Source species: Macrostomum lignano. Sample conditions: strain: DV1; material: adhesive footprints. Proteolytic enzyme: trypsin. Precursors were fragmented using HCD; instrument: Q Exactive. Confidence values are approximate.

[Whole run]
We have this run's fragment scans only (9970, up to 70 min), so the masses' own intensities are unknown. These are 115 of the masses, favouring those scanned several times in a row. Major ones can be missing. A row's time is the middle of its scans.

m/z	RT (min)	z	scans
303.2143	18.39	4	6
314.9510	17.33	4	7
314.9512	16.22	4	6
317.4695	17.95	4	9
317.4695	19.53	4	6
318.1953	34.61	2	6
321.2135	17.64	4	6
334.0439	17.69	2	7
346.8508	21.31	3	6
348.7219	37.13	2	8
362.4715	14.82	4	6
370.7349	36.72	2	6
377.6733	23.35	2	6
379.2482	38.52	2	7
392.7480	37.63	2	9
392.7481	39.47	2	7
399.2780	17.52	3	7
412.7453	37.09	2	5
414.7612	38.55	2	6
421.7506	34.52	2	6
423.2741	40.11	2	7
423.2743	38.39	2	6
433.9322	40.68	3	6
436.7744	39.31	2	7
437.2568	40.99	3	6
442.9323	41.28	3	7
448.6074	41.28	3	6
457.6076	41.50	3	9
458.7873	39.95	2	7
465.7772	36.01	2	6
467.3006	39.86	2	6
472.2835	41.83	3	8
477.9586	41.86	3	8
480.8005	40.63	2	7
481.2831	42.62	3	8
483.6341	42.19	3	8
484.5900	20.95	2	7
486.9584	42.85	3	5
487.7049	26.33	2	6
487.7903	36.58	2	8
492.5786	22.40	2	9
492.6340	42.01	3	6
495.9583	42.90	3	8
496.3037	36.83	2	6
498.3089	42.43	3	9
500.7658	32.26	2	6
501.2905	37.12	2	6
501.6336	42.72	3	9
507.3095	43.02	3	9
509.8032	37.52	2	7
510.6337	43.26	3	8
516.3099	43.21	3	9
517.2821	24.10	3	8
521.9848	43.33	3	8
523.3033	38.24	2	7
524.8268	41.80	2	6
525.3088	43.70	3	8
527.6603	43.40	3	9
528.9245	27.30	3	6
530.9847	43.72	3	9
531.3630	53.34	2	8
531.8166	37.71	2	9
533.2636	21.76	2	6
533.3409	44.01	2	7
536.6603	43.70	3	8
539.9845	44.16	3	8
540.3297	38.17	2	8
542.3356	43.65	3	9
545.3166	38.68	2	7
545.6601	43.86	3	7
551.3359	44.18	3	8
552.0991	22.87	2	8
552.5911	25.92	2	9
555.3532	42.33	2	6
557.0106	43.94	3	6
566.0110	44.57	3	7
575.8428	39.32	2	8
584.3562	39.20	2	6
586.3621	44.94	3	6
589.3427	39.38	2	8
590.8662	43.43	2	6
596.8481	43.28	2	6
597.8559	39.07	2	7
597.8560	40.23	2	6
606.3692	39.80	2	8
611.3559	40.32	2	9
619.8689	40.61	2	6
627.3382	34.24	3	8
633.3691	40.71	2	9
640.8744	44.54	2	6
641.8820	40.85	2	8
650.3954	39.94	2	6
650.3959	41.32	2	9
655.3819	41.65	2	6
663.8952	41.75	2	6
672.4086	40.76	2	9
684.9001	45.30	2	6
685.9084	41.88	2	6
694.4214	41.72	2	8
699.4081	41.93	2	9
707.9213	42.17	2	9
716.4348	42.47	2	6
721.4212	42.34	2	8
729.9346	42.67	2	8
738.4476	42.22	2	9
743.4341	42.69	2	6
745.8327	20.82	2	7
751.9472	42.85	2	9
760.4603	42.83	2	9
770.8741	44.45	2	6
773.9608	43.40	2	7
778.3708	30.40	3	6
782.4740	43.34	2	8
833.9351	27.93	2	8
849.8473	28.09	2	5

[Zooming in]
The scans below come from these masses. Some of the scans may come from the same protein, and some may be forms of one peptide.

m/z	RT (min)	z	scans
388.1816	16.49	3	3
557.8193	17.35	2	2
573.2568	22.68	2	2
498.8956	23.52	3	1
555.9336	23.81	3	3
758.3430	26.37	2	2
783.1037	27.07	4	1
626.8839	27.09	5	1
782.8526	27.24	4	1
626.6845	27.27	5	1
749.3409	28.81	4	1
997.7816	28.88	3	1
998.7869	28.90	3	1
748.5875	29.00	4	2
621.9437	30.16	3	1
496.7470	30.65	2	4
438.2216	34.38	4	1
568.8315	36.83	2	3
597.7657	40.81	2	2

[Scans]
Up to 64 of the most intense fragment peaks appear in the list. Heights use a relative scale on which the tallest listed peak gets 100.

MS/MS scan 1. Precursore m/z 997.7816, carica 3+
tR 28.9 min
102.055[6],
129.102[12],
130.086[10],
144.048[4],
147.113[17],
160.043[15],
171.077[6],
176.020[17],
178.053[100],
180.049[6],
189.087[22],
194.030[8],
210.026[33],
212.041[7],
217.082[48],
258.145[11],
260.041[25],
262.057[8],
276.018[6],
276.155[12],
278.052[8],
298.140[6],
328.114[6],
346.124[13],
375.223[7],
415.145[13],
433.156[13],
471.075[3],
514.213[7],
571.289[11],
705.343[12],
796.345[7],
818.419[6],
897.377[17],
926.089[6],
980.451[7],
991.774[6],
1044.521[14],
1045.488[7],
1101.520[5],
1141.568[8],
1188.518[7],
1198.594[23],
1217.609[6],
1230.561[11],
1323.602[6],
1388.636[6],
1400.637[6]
Leading candidate: SEESVEEIERC[+57.0215]KDSDGPPEISNEVEK (0.99)
Peak assignments:
147.113: y1
276.155: y2
375.223: y3
705.343: y6
818.419: y7
1044.521: y9
1141.568: y10
571.289: y10^2
1198.594: y11
980.451: y17^2
1101.520: y19^2
1230.561: y21^2
1323.602: y23^2
217.082: b2
346.124: b3
433.156: b4
796.345: b13^2
897.377: b15^2
129.102: y1-18
130.086: y1-17
258.145: y2-18
328.114: b3-18
415.145: b4-18
514.213: b5-18
189.087: a2
991.774: parent-18^3
102.055: imm(E)

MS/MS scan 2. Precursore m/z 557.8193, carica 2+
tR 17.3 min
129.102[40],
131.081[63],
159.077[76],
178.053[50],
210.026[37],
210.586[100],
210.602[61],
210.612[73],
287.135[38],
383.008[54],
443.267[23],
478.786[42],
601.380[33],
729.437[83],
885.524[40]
Leading candidate: SAAGVQINRAK (0.99)
Peak assignments:
601.380: y5
729.437: y6
885.524: y8
443.267: y8^2
478.786: y9^2
159.077: b2
287.135: b4
129.102: y1-18
131.081: a2

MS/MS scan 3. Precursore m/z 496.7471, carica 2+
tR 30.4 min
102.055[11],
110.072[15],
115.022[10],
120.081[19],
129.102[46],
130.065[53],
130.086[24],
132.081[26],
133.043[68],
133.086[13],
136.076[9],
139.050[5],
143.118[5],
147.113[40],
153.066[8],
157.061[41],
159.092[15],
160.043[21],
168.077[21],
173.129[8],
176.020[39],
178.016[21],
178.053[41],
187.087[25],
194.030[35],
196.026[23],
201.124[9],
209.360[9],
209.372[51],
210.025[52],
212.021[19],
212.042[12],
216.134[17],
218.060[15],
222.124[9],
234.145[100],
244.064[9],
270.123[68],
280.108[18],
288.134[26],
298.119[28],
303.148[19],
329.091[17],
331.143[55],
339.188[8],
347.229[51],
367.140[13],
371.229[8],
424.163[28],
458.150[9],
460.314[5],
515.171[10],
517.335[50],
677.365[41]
Leading candidate: EWC[+57.0215]GIISK (0.98)
Peak assignments:
147.113: y1
234.145: y2
347.229: y3
460.314: y4
517.335: y5
677.365: y6
339.188: y6^2
129.102: y1-18
130.086: y1-17
216.134: y2-18
298.119: b2-18
458.150: b3-18
515.171: b4-18
102.055: a1
288.134: a2
331.143: int C[+57.0215]GI
371.229: int GIIS
133.043: imm(C(cam))
159.092: imm(W)

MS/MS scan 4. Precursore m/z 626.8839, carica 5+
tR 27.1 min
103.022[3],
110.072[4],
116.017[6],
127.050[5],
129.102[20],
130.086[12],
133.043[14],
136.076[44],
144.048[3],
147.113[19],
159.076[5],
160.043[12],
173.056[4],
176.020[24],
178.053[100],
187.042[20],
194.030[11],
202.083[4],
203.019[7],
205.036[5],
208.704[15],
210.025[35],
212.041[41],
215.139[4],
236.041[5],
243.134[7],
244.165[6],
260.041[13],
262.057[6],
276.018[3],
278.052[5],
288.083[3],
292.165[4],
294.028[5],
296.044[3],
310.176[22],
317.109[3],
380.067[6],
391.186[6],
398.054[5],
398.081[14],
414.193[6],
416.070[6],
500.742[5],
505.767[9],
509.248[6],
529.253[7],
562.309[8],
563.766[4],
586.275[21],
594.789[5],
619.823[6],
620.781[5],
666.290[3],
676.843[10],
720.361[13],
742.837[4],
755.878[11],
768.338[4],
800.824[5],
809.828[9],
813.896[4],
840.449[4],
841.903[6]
Leading candidate: YGGHVRGLC[+57.0215]GNC[+57.0215]DGDASNDLTDRAGTVYK picked at isotope +2 (0.99)
Peak assignments:
147.113: y1
310.176: y2
505.767: y9^2
562.309: y10^2
619.823: y11^2
676.843: y12^2
720.361: y13^2
755.878: y14^2
841.903: y16^2
840.449: b8
500.742: b9^2
529.253: b10^2
586.275: b11^2
391.186: b11^3
666.290: b12^2
809.828: b15^2
129.102: y1-18
130.086: y1-17
292.165: y2-18
800.824: b15-18^2
288.083: int DGD
317.109: int SND
110.072: imm(H)
133.043: imm(C(cam))
136.076: imm(Y)

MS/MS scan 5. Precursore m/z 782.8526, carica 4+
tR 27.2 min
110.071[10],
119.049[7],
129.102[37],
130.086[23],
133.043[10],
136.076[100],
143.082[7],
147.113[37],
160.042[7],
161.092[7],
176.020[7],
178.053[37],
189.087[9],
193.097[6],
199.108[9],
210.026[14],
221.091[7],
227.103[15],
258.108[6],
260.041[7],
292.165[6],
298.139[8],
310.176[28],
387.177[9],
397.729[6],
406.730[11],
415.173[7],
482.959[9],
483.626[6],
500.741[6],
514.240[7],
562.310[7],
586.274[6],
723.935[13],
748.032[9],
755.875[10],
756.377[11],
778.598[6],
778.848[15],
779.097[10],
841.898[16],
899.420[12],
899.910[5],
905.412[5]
Leading candidate: YGGHVRGLC[+57.0215]GNC[+57.0215]DGDASNDLTDRAGTVYK (0.90)
Peak assignments:
147.113: y1
310.176: y2
397.729: y7^2
562.310: y10^2
755.875: y14^2
841.898: y16^2
899.420: y17^2
905.412: y25^3
221.091: b2
415.173: b4
514.240: b5
500.741: b9^2
586.274: b11^2
129.102: y1-18
130.086: y1-17
292.165: y2-18
193.097: a2
387.177: a4
778.598: parent-17^4
110.071: imm(H)
133.043: imm(C(cam))
136.076: imm(Y)
756.377: y14^2 13C
778.848: parent-17^4 13C
779.097: parent-17^4 13C2

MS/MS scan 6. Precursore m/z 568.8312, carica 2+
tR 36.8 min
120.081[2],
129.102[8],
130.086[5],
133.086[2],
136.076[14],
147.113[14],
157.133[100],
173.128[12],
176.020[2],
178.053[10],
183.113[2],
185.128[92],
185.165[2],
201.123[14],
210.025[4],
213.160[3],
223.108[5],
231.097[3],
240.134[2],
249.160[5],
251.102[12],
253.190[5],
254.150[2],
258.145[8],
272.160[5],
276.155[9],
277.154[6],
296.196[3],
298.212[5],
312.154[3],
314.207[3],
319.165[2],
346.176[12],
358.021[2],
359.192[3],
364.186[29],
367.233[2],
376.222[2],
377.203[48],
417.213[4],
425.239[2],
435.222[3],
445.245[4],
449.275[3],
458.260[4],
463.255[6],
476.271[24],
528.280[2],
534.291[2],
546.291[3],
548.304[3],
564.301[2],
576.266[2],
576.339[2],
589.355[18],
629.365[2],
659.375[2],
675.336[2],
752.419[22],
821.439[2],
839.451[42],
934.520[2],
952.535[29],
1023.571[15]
Leading candidate: LALSYLVTEK (0.99)
Peak assignments:
147.113: y1
276.155: y2
377.203: y3
476.271: y4
589.355: y5
752.419: y6
839.451: y7
952.535: y8
1023.571: y9
185.128: b2
298.212: b3
548.304: b5
129.102: y1-18
130.086: y1-17
258.145: y2-18
359.192: y3-18
458.260: y4-18
821.439: y7-18
934.520: y8-18
367.233: b4-18
157.133: a2
173.128: int LS-28
183.113: int LS-18
185.165: int LV-28
201.123: int LS
213.160: int LV
223.108: int SY-28
231.097: int TE
249.160: int YL-28
251.102: int SY
254.150: int ALS-18
272.160: int ALS
277.154: int YL
296.196: int LVT-18
314.207: int LVT
346.176: int LSY-18
364.186: int LSY
376.222: int YLV
435.222: int ALSY
463.255: int SYLV
136.076: imm(Y)

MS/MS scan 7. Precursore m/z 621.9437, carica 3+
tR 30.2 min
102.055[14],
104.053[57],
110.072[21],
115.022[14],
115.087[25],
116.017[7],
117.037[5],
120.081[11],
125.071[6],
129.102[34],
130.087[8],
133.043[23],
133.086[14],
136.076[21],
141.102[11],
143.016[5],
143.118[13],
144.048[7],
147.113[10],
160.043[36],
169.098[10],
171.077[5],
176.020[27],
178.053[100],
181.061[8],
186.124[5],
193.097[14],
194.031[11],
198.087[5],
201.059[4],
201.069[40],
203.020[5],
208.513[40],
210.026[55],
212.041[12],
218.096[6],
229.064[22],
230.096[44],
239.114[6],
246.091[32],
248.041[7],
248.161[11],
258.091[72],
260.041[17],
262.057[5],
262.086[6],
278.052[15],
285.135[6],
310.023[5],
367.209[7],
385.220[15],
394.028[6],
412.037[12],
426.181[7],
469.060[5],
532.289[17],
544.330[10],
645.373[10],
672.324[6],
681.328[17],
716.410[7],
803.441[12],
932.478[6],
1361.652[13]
Leading candidate: MNPC[+57.0215]PATC[+57.0215]ESAIFHTK (0.99)
Peak assignments:
147.113: y1
248.161: y2
385.220: y3
532.289: y4
645.373: y5
716.410: y6
803.441: y7
932.478: y8
1361.652: y12
681.328: y12^2
246.091: b2
129.102: y1-18
130.087: y1-17
367.209: y3-18
672.324: y12-18^2
229.064: b2-17
218.096: a2
426.181: int PC[+57.0215]PA
102.055: imm(E)
104.053: imm(M)
110.072: imm(H)
120.081: imm(F)
133.043: imm(C(cam))

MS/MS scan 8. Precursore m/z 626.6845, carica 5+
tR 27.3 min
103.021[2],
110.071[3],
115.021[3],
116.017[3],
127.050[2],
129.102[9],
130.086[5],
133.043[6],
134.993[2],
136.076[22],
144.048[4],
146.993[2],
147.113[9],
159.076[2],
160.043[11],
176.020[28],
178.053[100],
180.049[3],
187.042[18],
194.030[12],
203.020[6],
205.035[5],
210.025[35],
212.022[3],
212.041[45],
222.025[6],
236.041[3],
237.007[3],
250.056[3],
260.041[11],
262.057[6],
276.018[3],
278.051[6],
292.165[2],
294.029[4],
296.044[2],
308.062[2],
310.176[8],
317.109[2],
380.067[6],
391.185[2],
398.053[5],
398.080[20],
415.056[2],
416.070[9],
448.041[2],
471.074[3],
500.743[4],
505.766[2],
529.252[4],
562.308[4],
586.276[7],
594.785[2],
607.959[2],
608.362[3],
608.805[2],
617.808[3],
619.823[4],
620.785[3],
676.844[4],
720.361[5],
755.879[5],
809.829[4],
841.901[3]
Leading candidate: YGGHVRGLC[+57.0215]GNC[+57.0215]DGDASNDLTDRAGTVYK picked at isotope +1 (0.90)
Peak assignments:
147.113: y1
310.176: y2
505.766: y9^2
562.308: y10^2
619.823: y11^2
676.844: y12^2
720.361: y13^2
755.879: y14^2
841.901: y16^2
500.743: b9^2
529.252: b10^2
586.276: b11^2
391.185: b11^3
809.829: b15^2
129.102: y1-18
130.086: y1-17
292.165: y2-18
110.071: imm(H)
133.043: imm(C(cam))
136.076: imm(Y)

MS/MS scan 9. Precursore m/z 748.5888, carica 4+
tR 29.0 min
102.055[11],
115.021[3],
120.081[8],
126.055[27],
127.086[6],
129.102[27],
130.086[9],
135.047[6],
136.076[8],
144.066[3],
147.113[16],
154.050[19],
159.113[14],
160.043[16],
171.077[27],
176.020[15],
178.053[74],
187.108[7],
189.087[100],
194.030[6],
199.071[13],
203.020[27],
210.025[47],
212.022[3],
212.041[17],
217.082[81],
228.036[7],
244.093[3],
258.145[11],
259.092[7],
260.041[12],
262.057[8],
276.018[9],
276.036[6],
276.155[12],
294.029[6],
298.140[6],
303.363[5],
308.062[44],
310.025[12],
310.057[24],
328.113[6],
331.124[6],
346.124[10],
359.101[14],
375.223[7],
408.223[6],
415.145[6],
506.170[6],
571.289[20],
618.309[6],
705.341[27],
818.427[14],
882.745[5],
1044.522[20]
Same neutral mass as scan 1, at another charge and at about the same time. Recurring here: scan 1's b3, y1, y2, y3, y6, y7, y9 and y10^2.
Leading candidate: SEESVEEIERC[+57.0215]KDSDGPPEISNEVEK (0.90)
Peak assignments:
147.113: y1
276.155: y2
375.223: y3
618.309: y5
705.341: y6
818.427: y7
1044.522: y9
571.289: y10^2
882.745: y23^3
217.082: b2
346.124: b3
129.102: y1-18
130.086: y1-17
258.145: y2-18
199.071: b2-18
328.113: b3-18
415.145: b4-18
189.087: a2
331.124: int SNE
102.055: imm(E)

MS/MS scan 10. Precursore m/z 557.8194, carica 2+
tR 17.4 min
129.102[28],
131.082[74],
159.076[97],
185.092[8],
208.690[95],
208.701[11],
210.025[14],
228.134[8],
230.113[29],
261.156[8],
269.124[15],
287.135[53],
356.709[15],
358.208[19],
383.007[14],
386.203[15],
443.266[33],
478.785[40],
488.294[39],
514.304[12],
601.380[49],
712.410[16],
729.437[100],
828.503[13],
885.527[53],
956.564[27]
The same precursor as scan 2 and at about the same time. Recurring here: scan 2's b2, b4, y5, y6, y8, y8^2 and y9^2.
Leading candidate: SAAGVQINRAK (0.99)
Peak assignments:
488.294: y4
601.380: y5
729.437: y6
828.503: y7
885.527: y8
443.266: y8^2
956.564: y9
478.785: y9^2
514.304: y10^2
159.076: b2
230.113: b3
287.135: b4
386.203: b5
129.102: y1-18
712.410: y6-17
356.709: y6-17^2
269.124: b4-18
131.082: a2
358.208: a5
228.134: int VQ

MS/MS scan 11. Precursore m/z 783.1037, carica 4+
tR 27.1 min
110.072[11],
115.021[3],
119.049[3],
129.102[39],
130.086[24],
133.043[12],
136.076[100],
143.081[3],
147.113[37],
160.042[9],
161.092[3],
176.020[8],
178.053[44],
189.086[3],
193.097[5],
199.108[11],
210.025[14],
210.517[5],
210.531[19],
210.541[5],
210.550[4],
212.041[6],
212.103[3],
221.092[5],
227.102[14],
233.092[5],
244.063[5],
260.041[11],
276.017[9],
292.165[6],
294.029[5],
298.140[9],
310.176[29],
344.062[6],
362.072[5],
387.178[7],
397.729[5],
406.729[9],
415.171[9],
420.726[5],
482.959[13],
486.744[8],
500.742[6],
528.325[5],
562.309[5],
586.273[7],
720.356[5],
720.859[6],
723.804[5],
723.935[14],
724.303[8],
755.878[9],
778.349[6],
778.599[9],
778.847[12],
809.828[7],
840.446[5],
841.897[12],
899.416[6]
Leading candidate: YGGHVRGLC[+57.0215]GNC[+57.0215]DGDASNDLTDRAGTVYK picked at isotope +1 (0.90)
Peak assignments:
147.113: y1
310.176: y2
397.729: y7^2
562.309: y10^2
720.356: y13^2
755.878: y14^2
841.897: y16^2
899.416: y17^2
221.092: b2
415.171: b4
840.446: b8
420.726: b8^2
500.742: b9^2
586.273: b11^2
723.804: b13^2
809.828: b15^2
129.102: y1-18
130.086: y1-17
292.165: y2-18
193.097: a2
387.178: a4
778.349: parent-18^4
778.599: parent-17^4
110.072: imm(H)
133.043: imm(C(cam))
136.076: imm(Y)
720.859: y13^2 13C
724.303: b13^2 13C
778.847: parent-17^4 13C

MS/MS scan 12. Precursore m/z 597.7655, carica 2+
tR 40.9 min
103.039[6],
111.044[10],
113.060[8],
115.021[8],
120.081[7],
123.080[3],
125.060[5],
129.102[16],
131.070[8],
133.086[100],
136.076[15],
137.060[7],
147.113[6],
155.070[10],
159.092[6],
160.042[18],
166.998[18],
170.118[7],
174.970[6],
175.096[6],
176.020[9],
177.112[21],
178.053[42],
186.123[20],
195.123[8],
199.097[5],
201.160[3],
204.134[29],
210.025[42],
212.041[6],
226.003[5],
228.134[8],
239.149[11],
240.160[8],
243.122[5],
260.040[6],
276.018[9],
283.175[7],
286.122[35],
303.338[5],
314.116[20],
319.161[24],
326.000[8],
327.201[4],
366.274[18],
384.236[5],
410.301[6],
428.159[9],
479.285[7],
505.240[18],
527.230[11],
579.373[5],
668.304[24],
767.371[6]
Leading candidate: C[+39.9949]GINVYWDGK (0.70)
Peak assignments:
147.113: y1
204.134: y2
319.161: y3
505.240: y4
668.304: y5
767.371: y6
314.116: b3
428.159: b4
527.230: b5
129.102: y1-18
186.123: y2-18
286.122: a3
327.201: int INV
136.076: imm(Y)
159.092: imm(W)

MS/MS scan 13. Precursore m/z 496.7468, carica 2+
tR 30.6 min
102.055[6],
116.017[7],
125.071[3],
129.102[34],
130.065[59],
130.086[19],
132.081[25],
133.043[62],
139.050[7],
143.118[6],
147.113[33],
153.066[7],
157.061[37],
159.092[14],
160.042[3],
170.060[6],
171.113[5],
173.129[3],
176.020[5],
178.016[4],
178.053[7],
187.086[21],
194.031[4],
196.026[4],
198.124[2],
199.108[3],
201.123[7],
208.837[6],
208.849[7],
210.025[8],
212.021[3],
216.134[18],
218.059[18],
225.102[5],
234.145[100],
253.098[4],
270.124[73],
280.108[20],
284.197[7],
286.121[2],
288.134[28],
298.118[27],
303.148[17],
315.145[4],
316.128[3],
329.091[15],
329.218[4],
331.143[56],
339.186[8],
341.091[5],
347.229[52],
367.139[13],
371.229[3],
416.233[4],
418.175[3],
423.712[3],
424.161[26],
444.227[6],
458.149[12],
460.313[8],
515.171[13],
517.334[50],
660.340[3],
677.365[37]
Same precursor as scan 3 and at about the same time. Recurring here: that scan's y1, y2, y3, y4, y5, y6 and y6^2.
Leading candidate: EWC[+57.0215]GIISK (0.98)
Peak assignments:
147.113: y1
234.145: y2
347.229: y3
460.313: y4
517.334: y5
677.365: y6
339.186: y6^2
316.128: b2
129.102: y1-18
130.086: y1-17
216.134: y2-18
329.218: y3-18
660.340: y6-17
423.712: y7-17^2
298.118: b2-18
458.149: b3-18
515.171: b4-18
102.055: a1
288.134: a2
143.118: int GI-28
171.113: int GI
173.129: int IS-28
201.123: int IS
218.059: int C[+57.0215]G
284.197: int GII
331.143: int C[+57.0215]GI
371.229: int GIIS
444.227: int C[+57.0215]GII
133.043: imm(C(cam))
159.092: imm(W)

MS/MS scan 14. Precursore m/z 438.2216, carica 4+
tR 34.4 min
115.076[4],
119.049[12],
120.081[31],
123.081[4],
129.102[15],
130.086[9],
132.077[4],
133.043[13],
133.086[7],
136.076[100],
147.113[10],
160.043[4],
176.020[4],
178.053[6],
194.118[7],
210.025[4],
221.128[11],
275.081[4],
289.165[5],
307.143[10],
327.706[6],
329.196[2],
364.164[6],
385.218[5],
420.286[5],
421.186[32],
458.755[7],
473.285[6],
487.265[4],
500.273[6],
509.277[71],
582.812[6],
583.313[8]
Leading candidate: TFDRLRIDFYGGC[+57.0215]K picked at isotope +2 (0.90)
Peak assignments:
147.113: y1
307.143: y2
364.164: y3
421.186: y4
509.277: b8^2
582.812: b9^2
129.102: y1-18
130.086: y1-17
500.273: b8-18^2
221.128: a2
275.081: int GGC[+57.0215]
385.218: int DRL
120.081: imm(F)
133.043: imm(C(cam))
136.076: imm(Y)
583.313: b9^2 13C

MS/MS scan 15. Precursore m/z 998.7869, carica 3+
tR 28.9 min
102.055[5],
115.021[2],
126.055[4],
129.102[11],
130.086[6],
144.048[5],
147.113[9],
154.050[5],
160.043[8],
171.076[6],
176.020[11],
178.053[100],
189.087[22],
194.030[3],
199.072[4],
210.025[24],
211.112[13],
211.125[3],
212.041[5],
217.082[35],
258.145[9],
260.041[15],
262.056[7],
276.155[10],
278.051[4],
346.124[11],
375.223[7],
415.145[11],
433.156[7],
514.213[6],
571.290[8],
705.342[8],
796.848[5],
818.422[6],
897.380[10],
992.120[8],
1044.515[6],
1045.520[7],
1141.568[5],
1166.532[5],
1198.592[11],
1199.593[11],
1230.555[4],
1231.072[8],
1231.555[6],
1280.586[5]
Leading candidate: SEESVEEIERC[+57.0215]KDSDGPPEISNEVEK picked at isotope +3 (0.90)
Peak assignments:
147.113: y1
276.155: y2
375.223: y3
705.342: y6
818.422: y7
1044.515: y9
1141.568: y10
571.290: y10^2
1198.592: y11
1230.555: y21^2
217.082: b2
346.124: b3
433.156: b4
897.380: b15^2
129.102: y1-18
130.086: y1-17
258.145: y2-18
199.072: b2-18
415.145: b4-18
514.213: b5-18
189.087: a2
102.055: imm(E)
1045.520: y9 13C
1199.593: y11 13C

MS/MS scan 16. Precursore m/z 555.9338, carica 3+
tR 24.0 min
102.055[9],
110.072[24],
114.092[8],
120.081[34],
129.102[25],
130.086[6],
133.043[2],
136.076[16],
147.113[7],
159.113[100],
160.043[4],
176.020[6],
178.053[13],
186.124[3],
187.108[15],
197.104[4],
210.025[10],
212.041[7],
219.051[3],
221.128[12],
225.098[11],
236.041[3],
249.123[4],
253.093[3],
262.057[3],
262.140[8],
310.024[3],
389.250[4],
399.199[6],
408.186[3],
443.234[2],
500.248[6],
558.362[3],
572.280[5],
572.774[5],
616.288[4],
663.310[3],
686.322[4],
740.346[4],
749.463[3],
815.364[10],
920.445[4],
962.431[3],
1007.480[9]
Leading candidate: SVTFSHSSGLYTHDK (0.99)
Peak assignments:
147.113: y1
262.140: y2
399.199: y3
500.248: y4
663.310: y5
920.445: y8
1007.480: y9
572.774: y10^2
616.288: y11^2
740.346: y13^2
187.108: b2
129.102: y1-18
130.086: y1-17
815.364: b8-18
408.186: b8-18^2
159.113: a2
197.104: int SH-28
221.128: int TF-28
225.098: int SH
249.123: int TF
253.093: int HD
110.072: imm(H)
120.081: imm(F)
136.076: imm(Y)

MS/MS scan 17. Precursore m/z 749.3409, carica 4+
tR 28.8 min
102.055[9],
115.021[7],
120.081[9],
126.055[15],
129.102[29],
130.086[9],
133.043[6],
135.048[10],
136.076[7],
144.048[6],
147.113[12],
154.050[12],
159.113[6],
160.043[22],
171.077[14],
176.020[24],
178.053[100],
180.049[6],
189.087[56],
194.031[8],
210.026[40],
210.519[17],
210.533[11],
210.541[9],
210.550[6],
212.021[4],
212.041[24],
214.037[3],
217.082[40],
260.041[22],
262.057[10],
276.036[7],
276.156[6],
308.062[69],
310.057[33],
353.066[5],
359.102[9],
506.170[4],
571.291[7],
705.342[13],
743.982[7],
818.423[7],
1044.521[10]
Leading candidate: SEESVEEIERC[+57.0215]KDSDGPPEISNEVEK picked at isotope +3 (0.90)
Peak assignments:
147.113: y1
276.156: y2
705.342: y6
818.423: y7
1044.521: y9
571.291: y10^2
217.082: b2
129.102: y1-18
130.086: y1-17
189.087: a2
102.055: imm(E)
133.043: imm(C(cam))

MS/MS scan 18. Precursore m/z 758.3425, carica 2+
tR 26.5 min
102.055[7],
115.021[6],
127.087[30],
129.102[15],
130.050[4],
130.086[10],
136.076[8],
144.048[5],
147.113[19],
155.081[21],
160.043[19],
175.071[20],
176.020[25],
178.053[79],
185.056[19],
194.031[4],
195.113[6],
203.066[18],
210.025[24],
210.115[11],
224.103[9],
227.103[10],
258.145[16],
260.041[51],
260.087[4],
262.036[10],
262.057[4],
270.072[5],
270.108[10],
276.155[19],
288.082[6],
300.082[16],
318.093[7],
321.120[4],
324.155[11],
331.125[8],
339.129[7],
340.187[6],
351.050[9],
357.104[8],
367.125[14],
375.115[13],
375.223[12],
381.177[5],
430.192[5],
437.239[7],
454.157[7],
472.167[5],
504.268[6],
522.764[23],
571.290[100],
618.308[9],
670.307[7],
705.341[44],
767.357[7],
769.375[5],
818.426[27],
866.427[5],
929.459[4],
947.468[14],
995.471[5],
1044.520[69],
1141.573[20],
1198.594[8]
Compared with scan 1, the neutral mass is about 1475.65 Da lighter. Recurring here: that scan's y2, y3, y6, y7, y9, y10, y10^2 and y11.
Leading candidate: DSDGPPEISNEVEK (0.99)
Peak assignments:
147.113: y1
276.155: y2
375.223: y3
504.268: y4
618.308: y5
705.341: y6
818.426: y7
947.468: y8
1044.520: y9
522.764: y9^2
1141.573: y10
571.290: y10^2
1198.594: y11
203.066: b2
318.093: b3
375.115: b4
472.167: b5
129.102: y1-18
130.086: y1-17
258.145: y2-18
929.459: y8-18
185.056: b2-18
300.082: b3-18
357.104: b4-18
454.157: b5-18
175.071: a2
127.087: int GP-28
155.081: int GP
195.113: int PP
227.103: int PE
260.087: int SDG
270.108: int DGP
324.155: int PPE
331.125: int SNE
340.187: int PEI
381.177: int GPPE
430.192: int SNEV
437.239: int PPEI
670.307: int PEISNE
102.055: imm(E)

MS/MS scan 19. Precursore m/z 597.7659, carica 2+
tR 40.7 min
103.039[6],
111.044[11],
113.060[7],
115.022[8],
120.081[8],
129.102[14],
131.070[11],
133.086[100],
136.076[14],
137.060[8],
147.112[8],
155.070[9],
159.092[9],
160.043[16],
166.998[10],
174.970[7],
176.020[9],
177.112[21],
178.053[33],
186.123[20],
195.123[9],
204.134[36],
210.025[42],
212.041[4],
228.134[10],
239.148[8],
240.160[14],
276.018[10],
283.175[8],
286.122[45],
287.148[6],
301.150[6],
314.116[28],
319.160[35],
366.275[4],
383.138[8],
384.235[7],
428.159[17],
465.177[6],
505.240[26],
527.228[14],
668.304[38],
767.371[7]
Leading candidate: C[+39.9949]GINVYWDGK (0.70)
Peak assignments:
147.112: y1
204.134: y2
319.160: y3
505.240: y4
668.304: y5
767.371: y6
314.116: b3
428.159: b4
527.228: b5
129.102: y1-18
186.123: y2-18
301.150: y3-18
286.122: a3
465.177: int YWD
136.076: imm(Y)
159.092: imm(W)

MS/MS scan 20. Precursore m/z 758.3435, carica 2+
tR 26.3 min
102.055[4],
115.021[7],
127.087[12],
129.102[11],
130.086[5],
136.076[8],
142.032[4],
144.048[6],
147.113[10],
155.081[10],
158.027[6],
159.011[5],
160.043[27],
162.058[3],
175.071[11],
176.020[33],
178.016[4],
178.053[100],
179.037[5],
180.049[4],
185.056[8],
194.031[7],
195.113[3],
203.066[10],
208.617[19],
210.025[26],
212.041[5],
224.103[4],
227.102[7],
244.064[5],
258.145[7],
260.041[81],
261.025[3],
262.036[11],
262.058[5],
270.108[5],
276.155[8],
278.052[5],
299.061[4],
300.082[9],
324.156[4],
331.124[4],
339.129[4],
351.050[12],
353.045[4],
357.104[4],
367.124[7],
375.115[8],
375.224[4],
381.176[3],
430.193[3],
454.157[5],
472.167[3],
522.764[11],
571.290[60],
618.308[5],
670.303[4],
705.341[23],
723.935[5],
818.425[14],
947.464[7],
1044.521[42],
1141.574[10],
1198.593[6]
The same precursor as scan 18 and at about the same time. Recurring here: scan 18's y6, y7, y8, y9, y9^2, y10, y10^2 and y11.
Leading candidate: DSDGPPEISNEVEK (0.99)
Peak assignments:
147.113: y1
276.155: y2
375.224: y3
618.308: y5
705.341: y6
818.425: y7
947.464: y8
1044.521: y9
522.764: y9^2
1141.574: y10
571.290: y10^2
1198.593: y11
203.066: b2
375.115: b4
472.167: b5
129.102: y1-18
130.086: y1-17
258.145: y2-18
185.056: b2-18
300.082: b3-18
357.104: b4-18
454.157: b5-18
175.071: a2
270.108: int DGP
324.156: int PPE
331.124: int SNE
381.176: int GPPE
430.193: int SNEV
670.303: int PEISNE
102.055: imm(E)

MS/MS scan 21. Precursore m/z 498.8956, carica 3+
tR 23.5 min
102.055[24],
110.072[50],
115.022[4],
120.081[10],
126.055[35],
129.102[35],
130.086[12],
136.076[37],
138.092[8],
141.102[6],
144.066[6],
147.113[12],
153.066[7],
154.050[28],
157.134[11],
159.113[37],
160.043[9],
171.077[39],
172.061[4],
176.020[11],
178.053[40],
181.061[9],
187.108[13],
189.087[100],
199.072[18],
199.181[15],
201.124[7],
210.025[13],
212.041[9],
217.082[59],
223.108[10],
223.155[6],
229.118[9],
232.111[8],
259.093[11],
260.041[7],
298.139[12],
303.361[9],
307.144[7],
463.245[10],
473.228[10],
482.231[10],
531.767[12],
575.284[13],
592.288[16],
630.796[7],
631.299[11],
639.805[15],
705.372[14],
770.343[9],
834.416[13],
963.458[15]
Against scan 1, this peptide measures about 1496.66 Da lighter. The peaks in common include that scan's b2 and y1. Moved by the same mass, divided by the ion's charge: scan 1's y21^2 to 482.231 (y7^2 here), y23^2 to 575.284 (y9^2 here).
Leading candidate: SEESVEEIERC[+57.0215]K (0.99)
Peak assignments:
147.113: y1
307.144: y2
463.245: y3
592.288: y4
705.372: y5
834.416: y6
963.458: y7
482.231: y7^2
531.767: y8^2
575.284: y9^2
639.805: y10^2
217.082: b2
129.102: y1-18
130.086: y1-17
473.228: y7-18^2
630.796: y10-18^2
199.072: b2-18
189.087: a2
102.055: imm(E)
631.299: y10-18^2 13C

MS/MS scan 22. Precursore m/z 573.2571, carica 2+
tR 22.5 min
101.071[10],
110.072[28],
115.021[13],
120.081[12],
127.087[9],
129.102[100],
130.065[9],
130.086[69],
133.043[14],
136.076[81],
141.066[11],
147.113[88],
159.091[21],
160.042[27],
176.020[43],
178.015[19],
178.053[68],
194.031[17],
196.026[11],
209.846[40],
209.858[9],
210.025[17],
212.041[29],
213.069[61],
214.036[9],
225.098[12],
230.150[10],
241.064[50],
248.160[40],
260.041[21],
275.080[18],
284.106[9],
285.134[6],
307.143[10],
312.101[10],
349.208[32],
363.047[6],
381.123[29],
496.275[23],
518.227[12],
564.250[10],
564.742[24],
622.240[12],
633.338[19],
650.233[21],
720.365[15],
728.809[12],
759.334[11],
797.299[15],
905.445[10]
Leading candidate: C[+39.9949]PANSHFTTK (0.75)
Peak assignments:
147.113: y1
248.160: y2
349.208: y3
496.275: y4
633.338: y5
720.365: y6
905.445: y8
241.064: b2
312.101: b3
650.233: b6
797.299: b7
129.102: y1-18
130.086: y1-17
230.150: y2-18
213.069: a2
284.106: a3
622.240: a6
564.250: parent-18^2
564.742: parent-17^2
225.098: int SH
285.134: int HF
110.072: imm(H)
120.081: imm(F)

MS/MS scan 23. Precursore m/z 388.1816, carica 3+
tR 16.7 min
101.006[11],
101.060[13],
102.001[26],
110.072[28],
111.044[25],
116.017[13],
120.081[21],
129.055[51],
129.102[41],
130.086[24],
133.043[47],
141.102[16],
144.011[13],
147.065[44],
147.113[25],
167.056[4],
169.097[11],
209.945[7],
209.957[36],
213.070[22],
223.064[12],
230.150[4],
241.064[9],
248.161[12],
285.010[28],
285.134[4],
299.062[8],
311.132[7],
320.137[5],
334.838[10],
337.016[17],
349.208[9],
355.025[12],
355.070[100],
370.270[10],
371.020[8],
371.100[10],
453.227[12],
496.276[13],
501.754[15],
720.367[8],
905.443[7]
Leading candidate: C[+57.0215]PANSHFTTK (0.99)
Peak assignments:
147.113: y1
248.161: y2
349.208: y3
496.276: y4
720.367: y6
905.443: y8
453.227: y8^2
501.754: y9^2
334.838: y9^3
129.102: y1-18
130.086: y1-17
230.150: y2-18
133.043: a1
110.072: imm(H)
120.081: imm(F)

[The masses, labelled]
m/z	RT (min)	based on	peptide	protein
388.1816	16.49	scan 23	C[+57.0215]PANSHFTTK	VWFA domain-containing protein (A0A267GJ37)
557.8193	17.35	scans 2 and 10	SAAGVQINRAK	VWFA domain-containing protein (A0A267GJ37)
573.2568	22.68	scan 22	C[+39.9949]PANSHFTTK (uncertain)	VWFA domain-containing protein (A0A267GJ37), if the peptide is right
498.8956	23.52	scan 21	SEESVEEIERC[+57.0215]K	VWFA domain-containing protein (A0A267GJ37)
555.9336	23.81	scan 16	SVTFSHSSGLYTHDK	VWFA domain-containing protein (A0A267GJ37)
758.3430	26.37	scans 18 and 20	DSDGPPEISNEVEK	VWFA domain-containing protein (A0A267GJ37)
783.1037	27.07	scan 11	YGGHVRGLC[+57.0215]GNC[+57.0215]DGDASNDLTDRAGTVYK picked at isotope +1	VWFA domain-containing protein (A0A267GJ37)
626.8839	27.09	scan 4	YGGHVRGLC[+57.0215]GNC[+57.0215]DGDASNDLTDRAGTVYK picked at isotope +2	VWFA domain-containing protein (A0A267GJ37)
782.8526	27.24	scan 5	YGGHVRGLC[+57.0215]GNC[+57.0215]DGDASNDLTDRAGTVYK	VWFA domain-containing protein (A0A267GJ37)
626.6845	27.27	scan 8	YGGHVRGLC[+57.0215]GNC[+57.0215]DGDASNDLTDRAGTVYK picked at isotope +1	VWFA domain-containing protein (A0A267GJ37)
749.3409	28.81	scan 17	SEESVEEIERC[+57.0215]KDSDGPPEISNEVEK picked at isotope +3	VWFA domain-containing protein (A0A267GJ37)
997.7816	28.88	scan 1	SEESVEEIERC[+57.0215]KDSDGPPEISNEVEK	VWFA domain-containing protein (A0A267GJ37)
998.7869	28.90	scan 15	SEESVEEIERC[+57.0215]KDSDGPPEISNEVEK picked at isotope +3	VWFA domain-containing protein (A0A267GJ37)
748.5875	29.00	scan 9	SEESVEEIERC[+57.0215]KDSDGPPEISNEVEK	VWFA domain-containing protein (A0A267GJ37)
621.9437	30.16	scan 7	MNPC[+57.0215]PATC[+57.0215]ESAIFHTK	VWFA domain-containing protein (A0A267GJ37)
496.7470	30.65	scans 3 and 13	EWC[+57.0215]GIISK	VWFA domain-containing protein (A0A267GJ37)
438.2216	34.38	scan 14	TFDRLRIDFYGGC[+57.0215]K picked at isotope +2	VWFA domain-containing protein (A0A267GJ37)
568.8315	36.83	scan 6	LALSYLVTEK	VWFA domain-containing protein (A0A267GJ37)
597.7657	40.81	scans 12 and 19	C[+39.9949]GINVYWDGK (uncertain)	VWFA domain-containing protein (A0A267GJ37), if the peptide is right

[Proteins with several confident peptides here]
- Scans 1, 2, 3, 4, 5, 6, 7, 8, 9, 10, 11, 13, 14, 15, 16, 17, 18, 20, 21 and 23: 11 peptides of VWFA domain-containing protein (BOX15_Mlig022224g1, A0A267GJ37). These scans cover residues 689-703, 743-756, 855-894, 904-939, 945-952 and 1024-1049 of its 4112 residues. Scans 12, 19 and 22 may belong here too.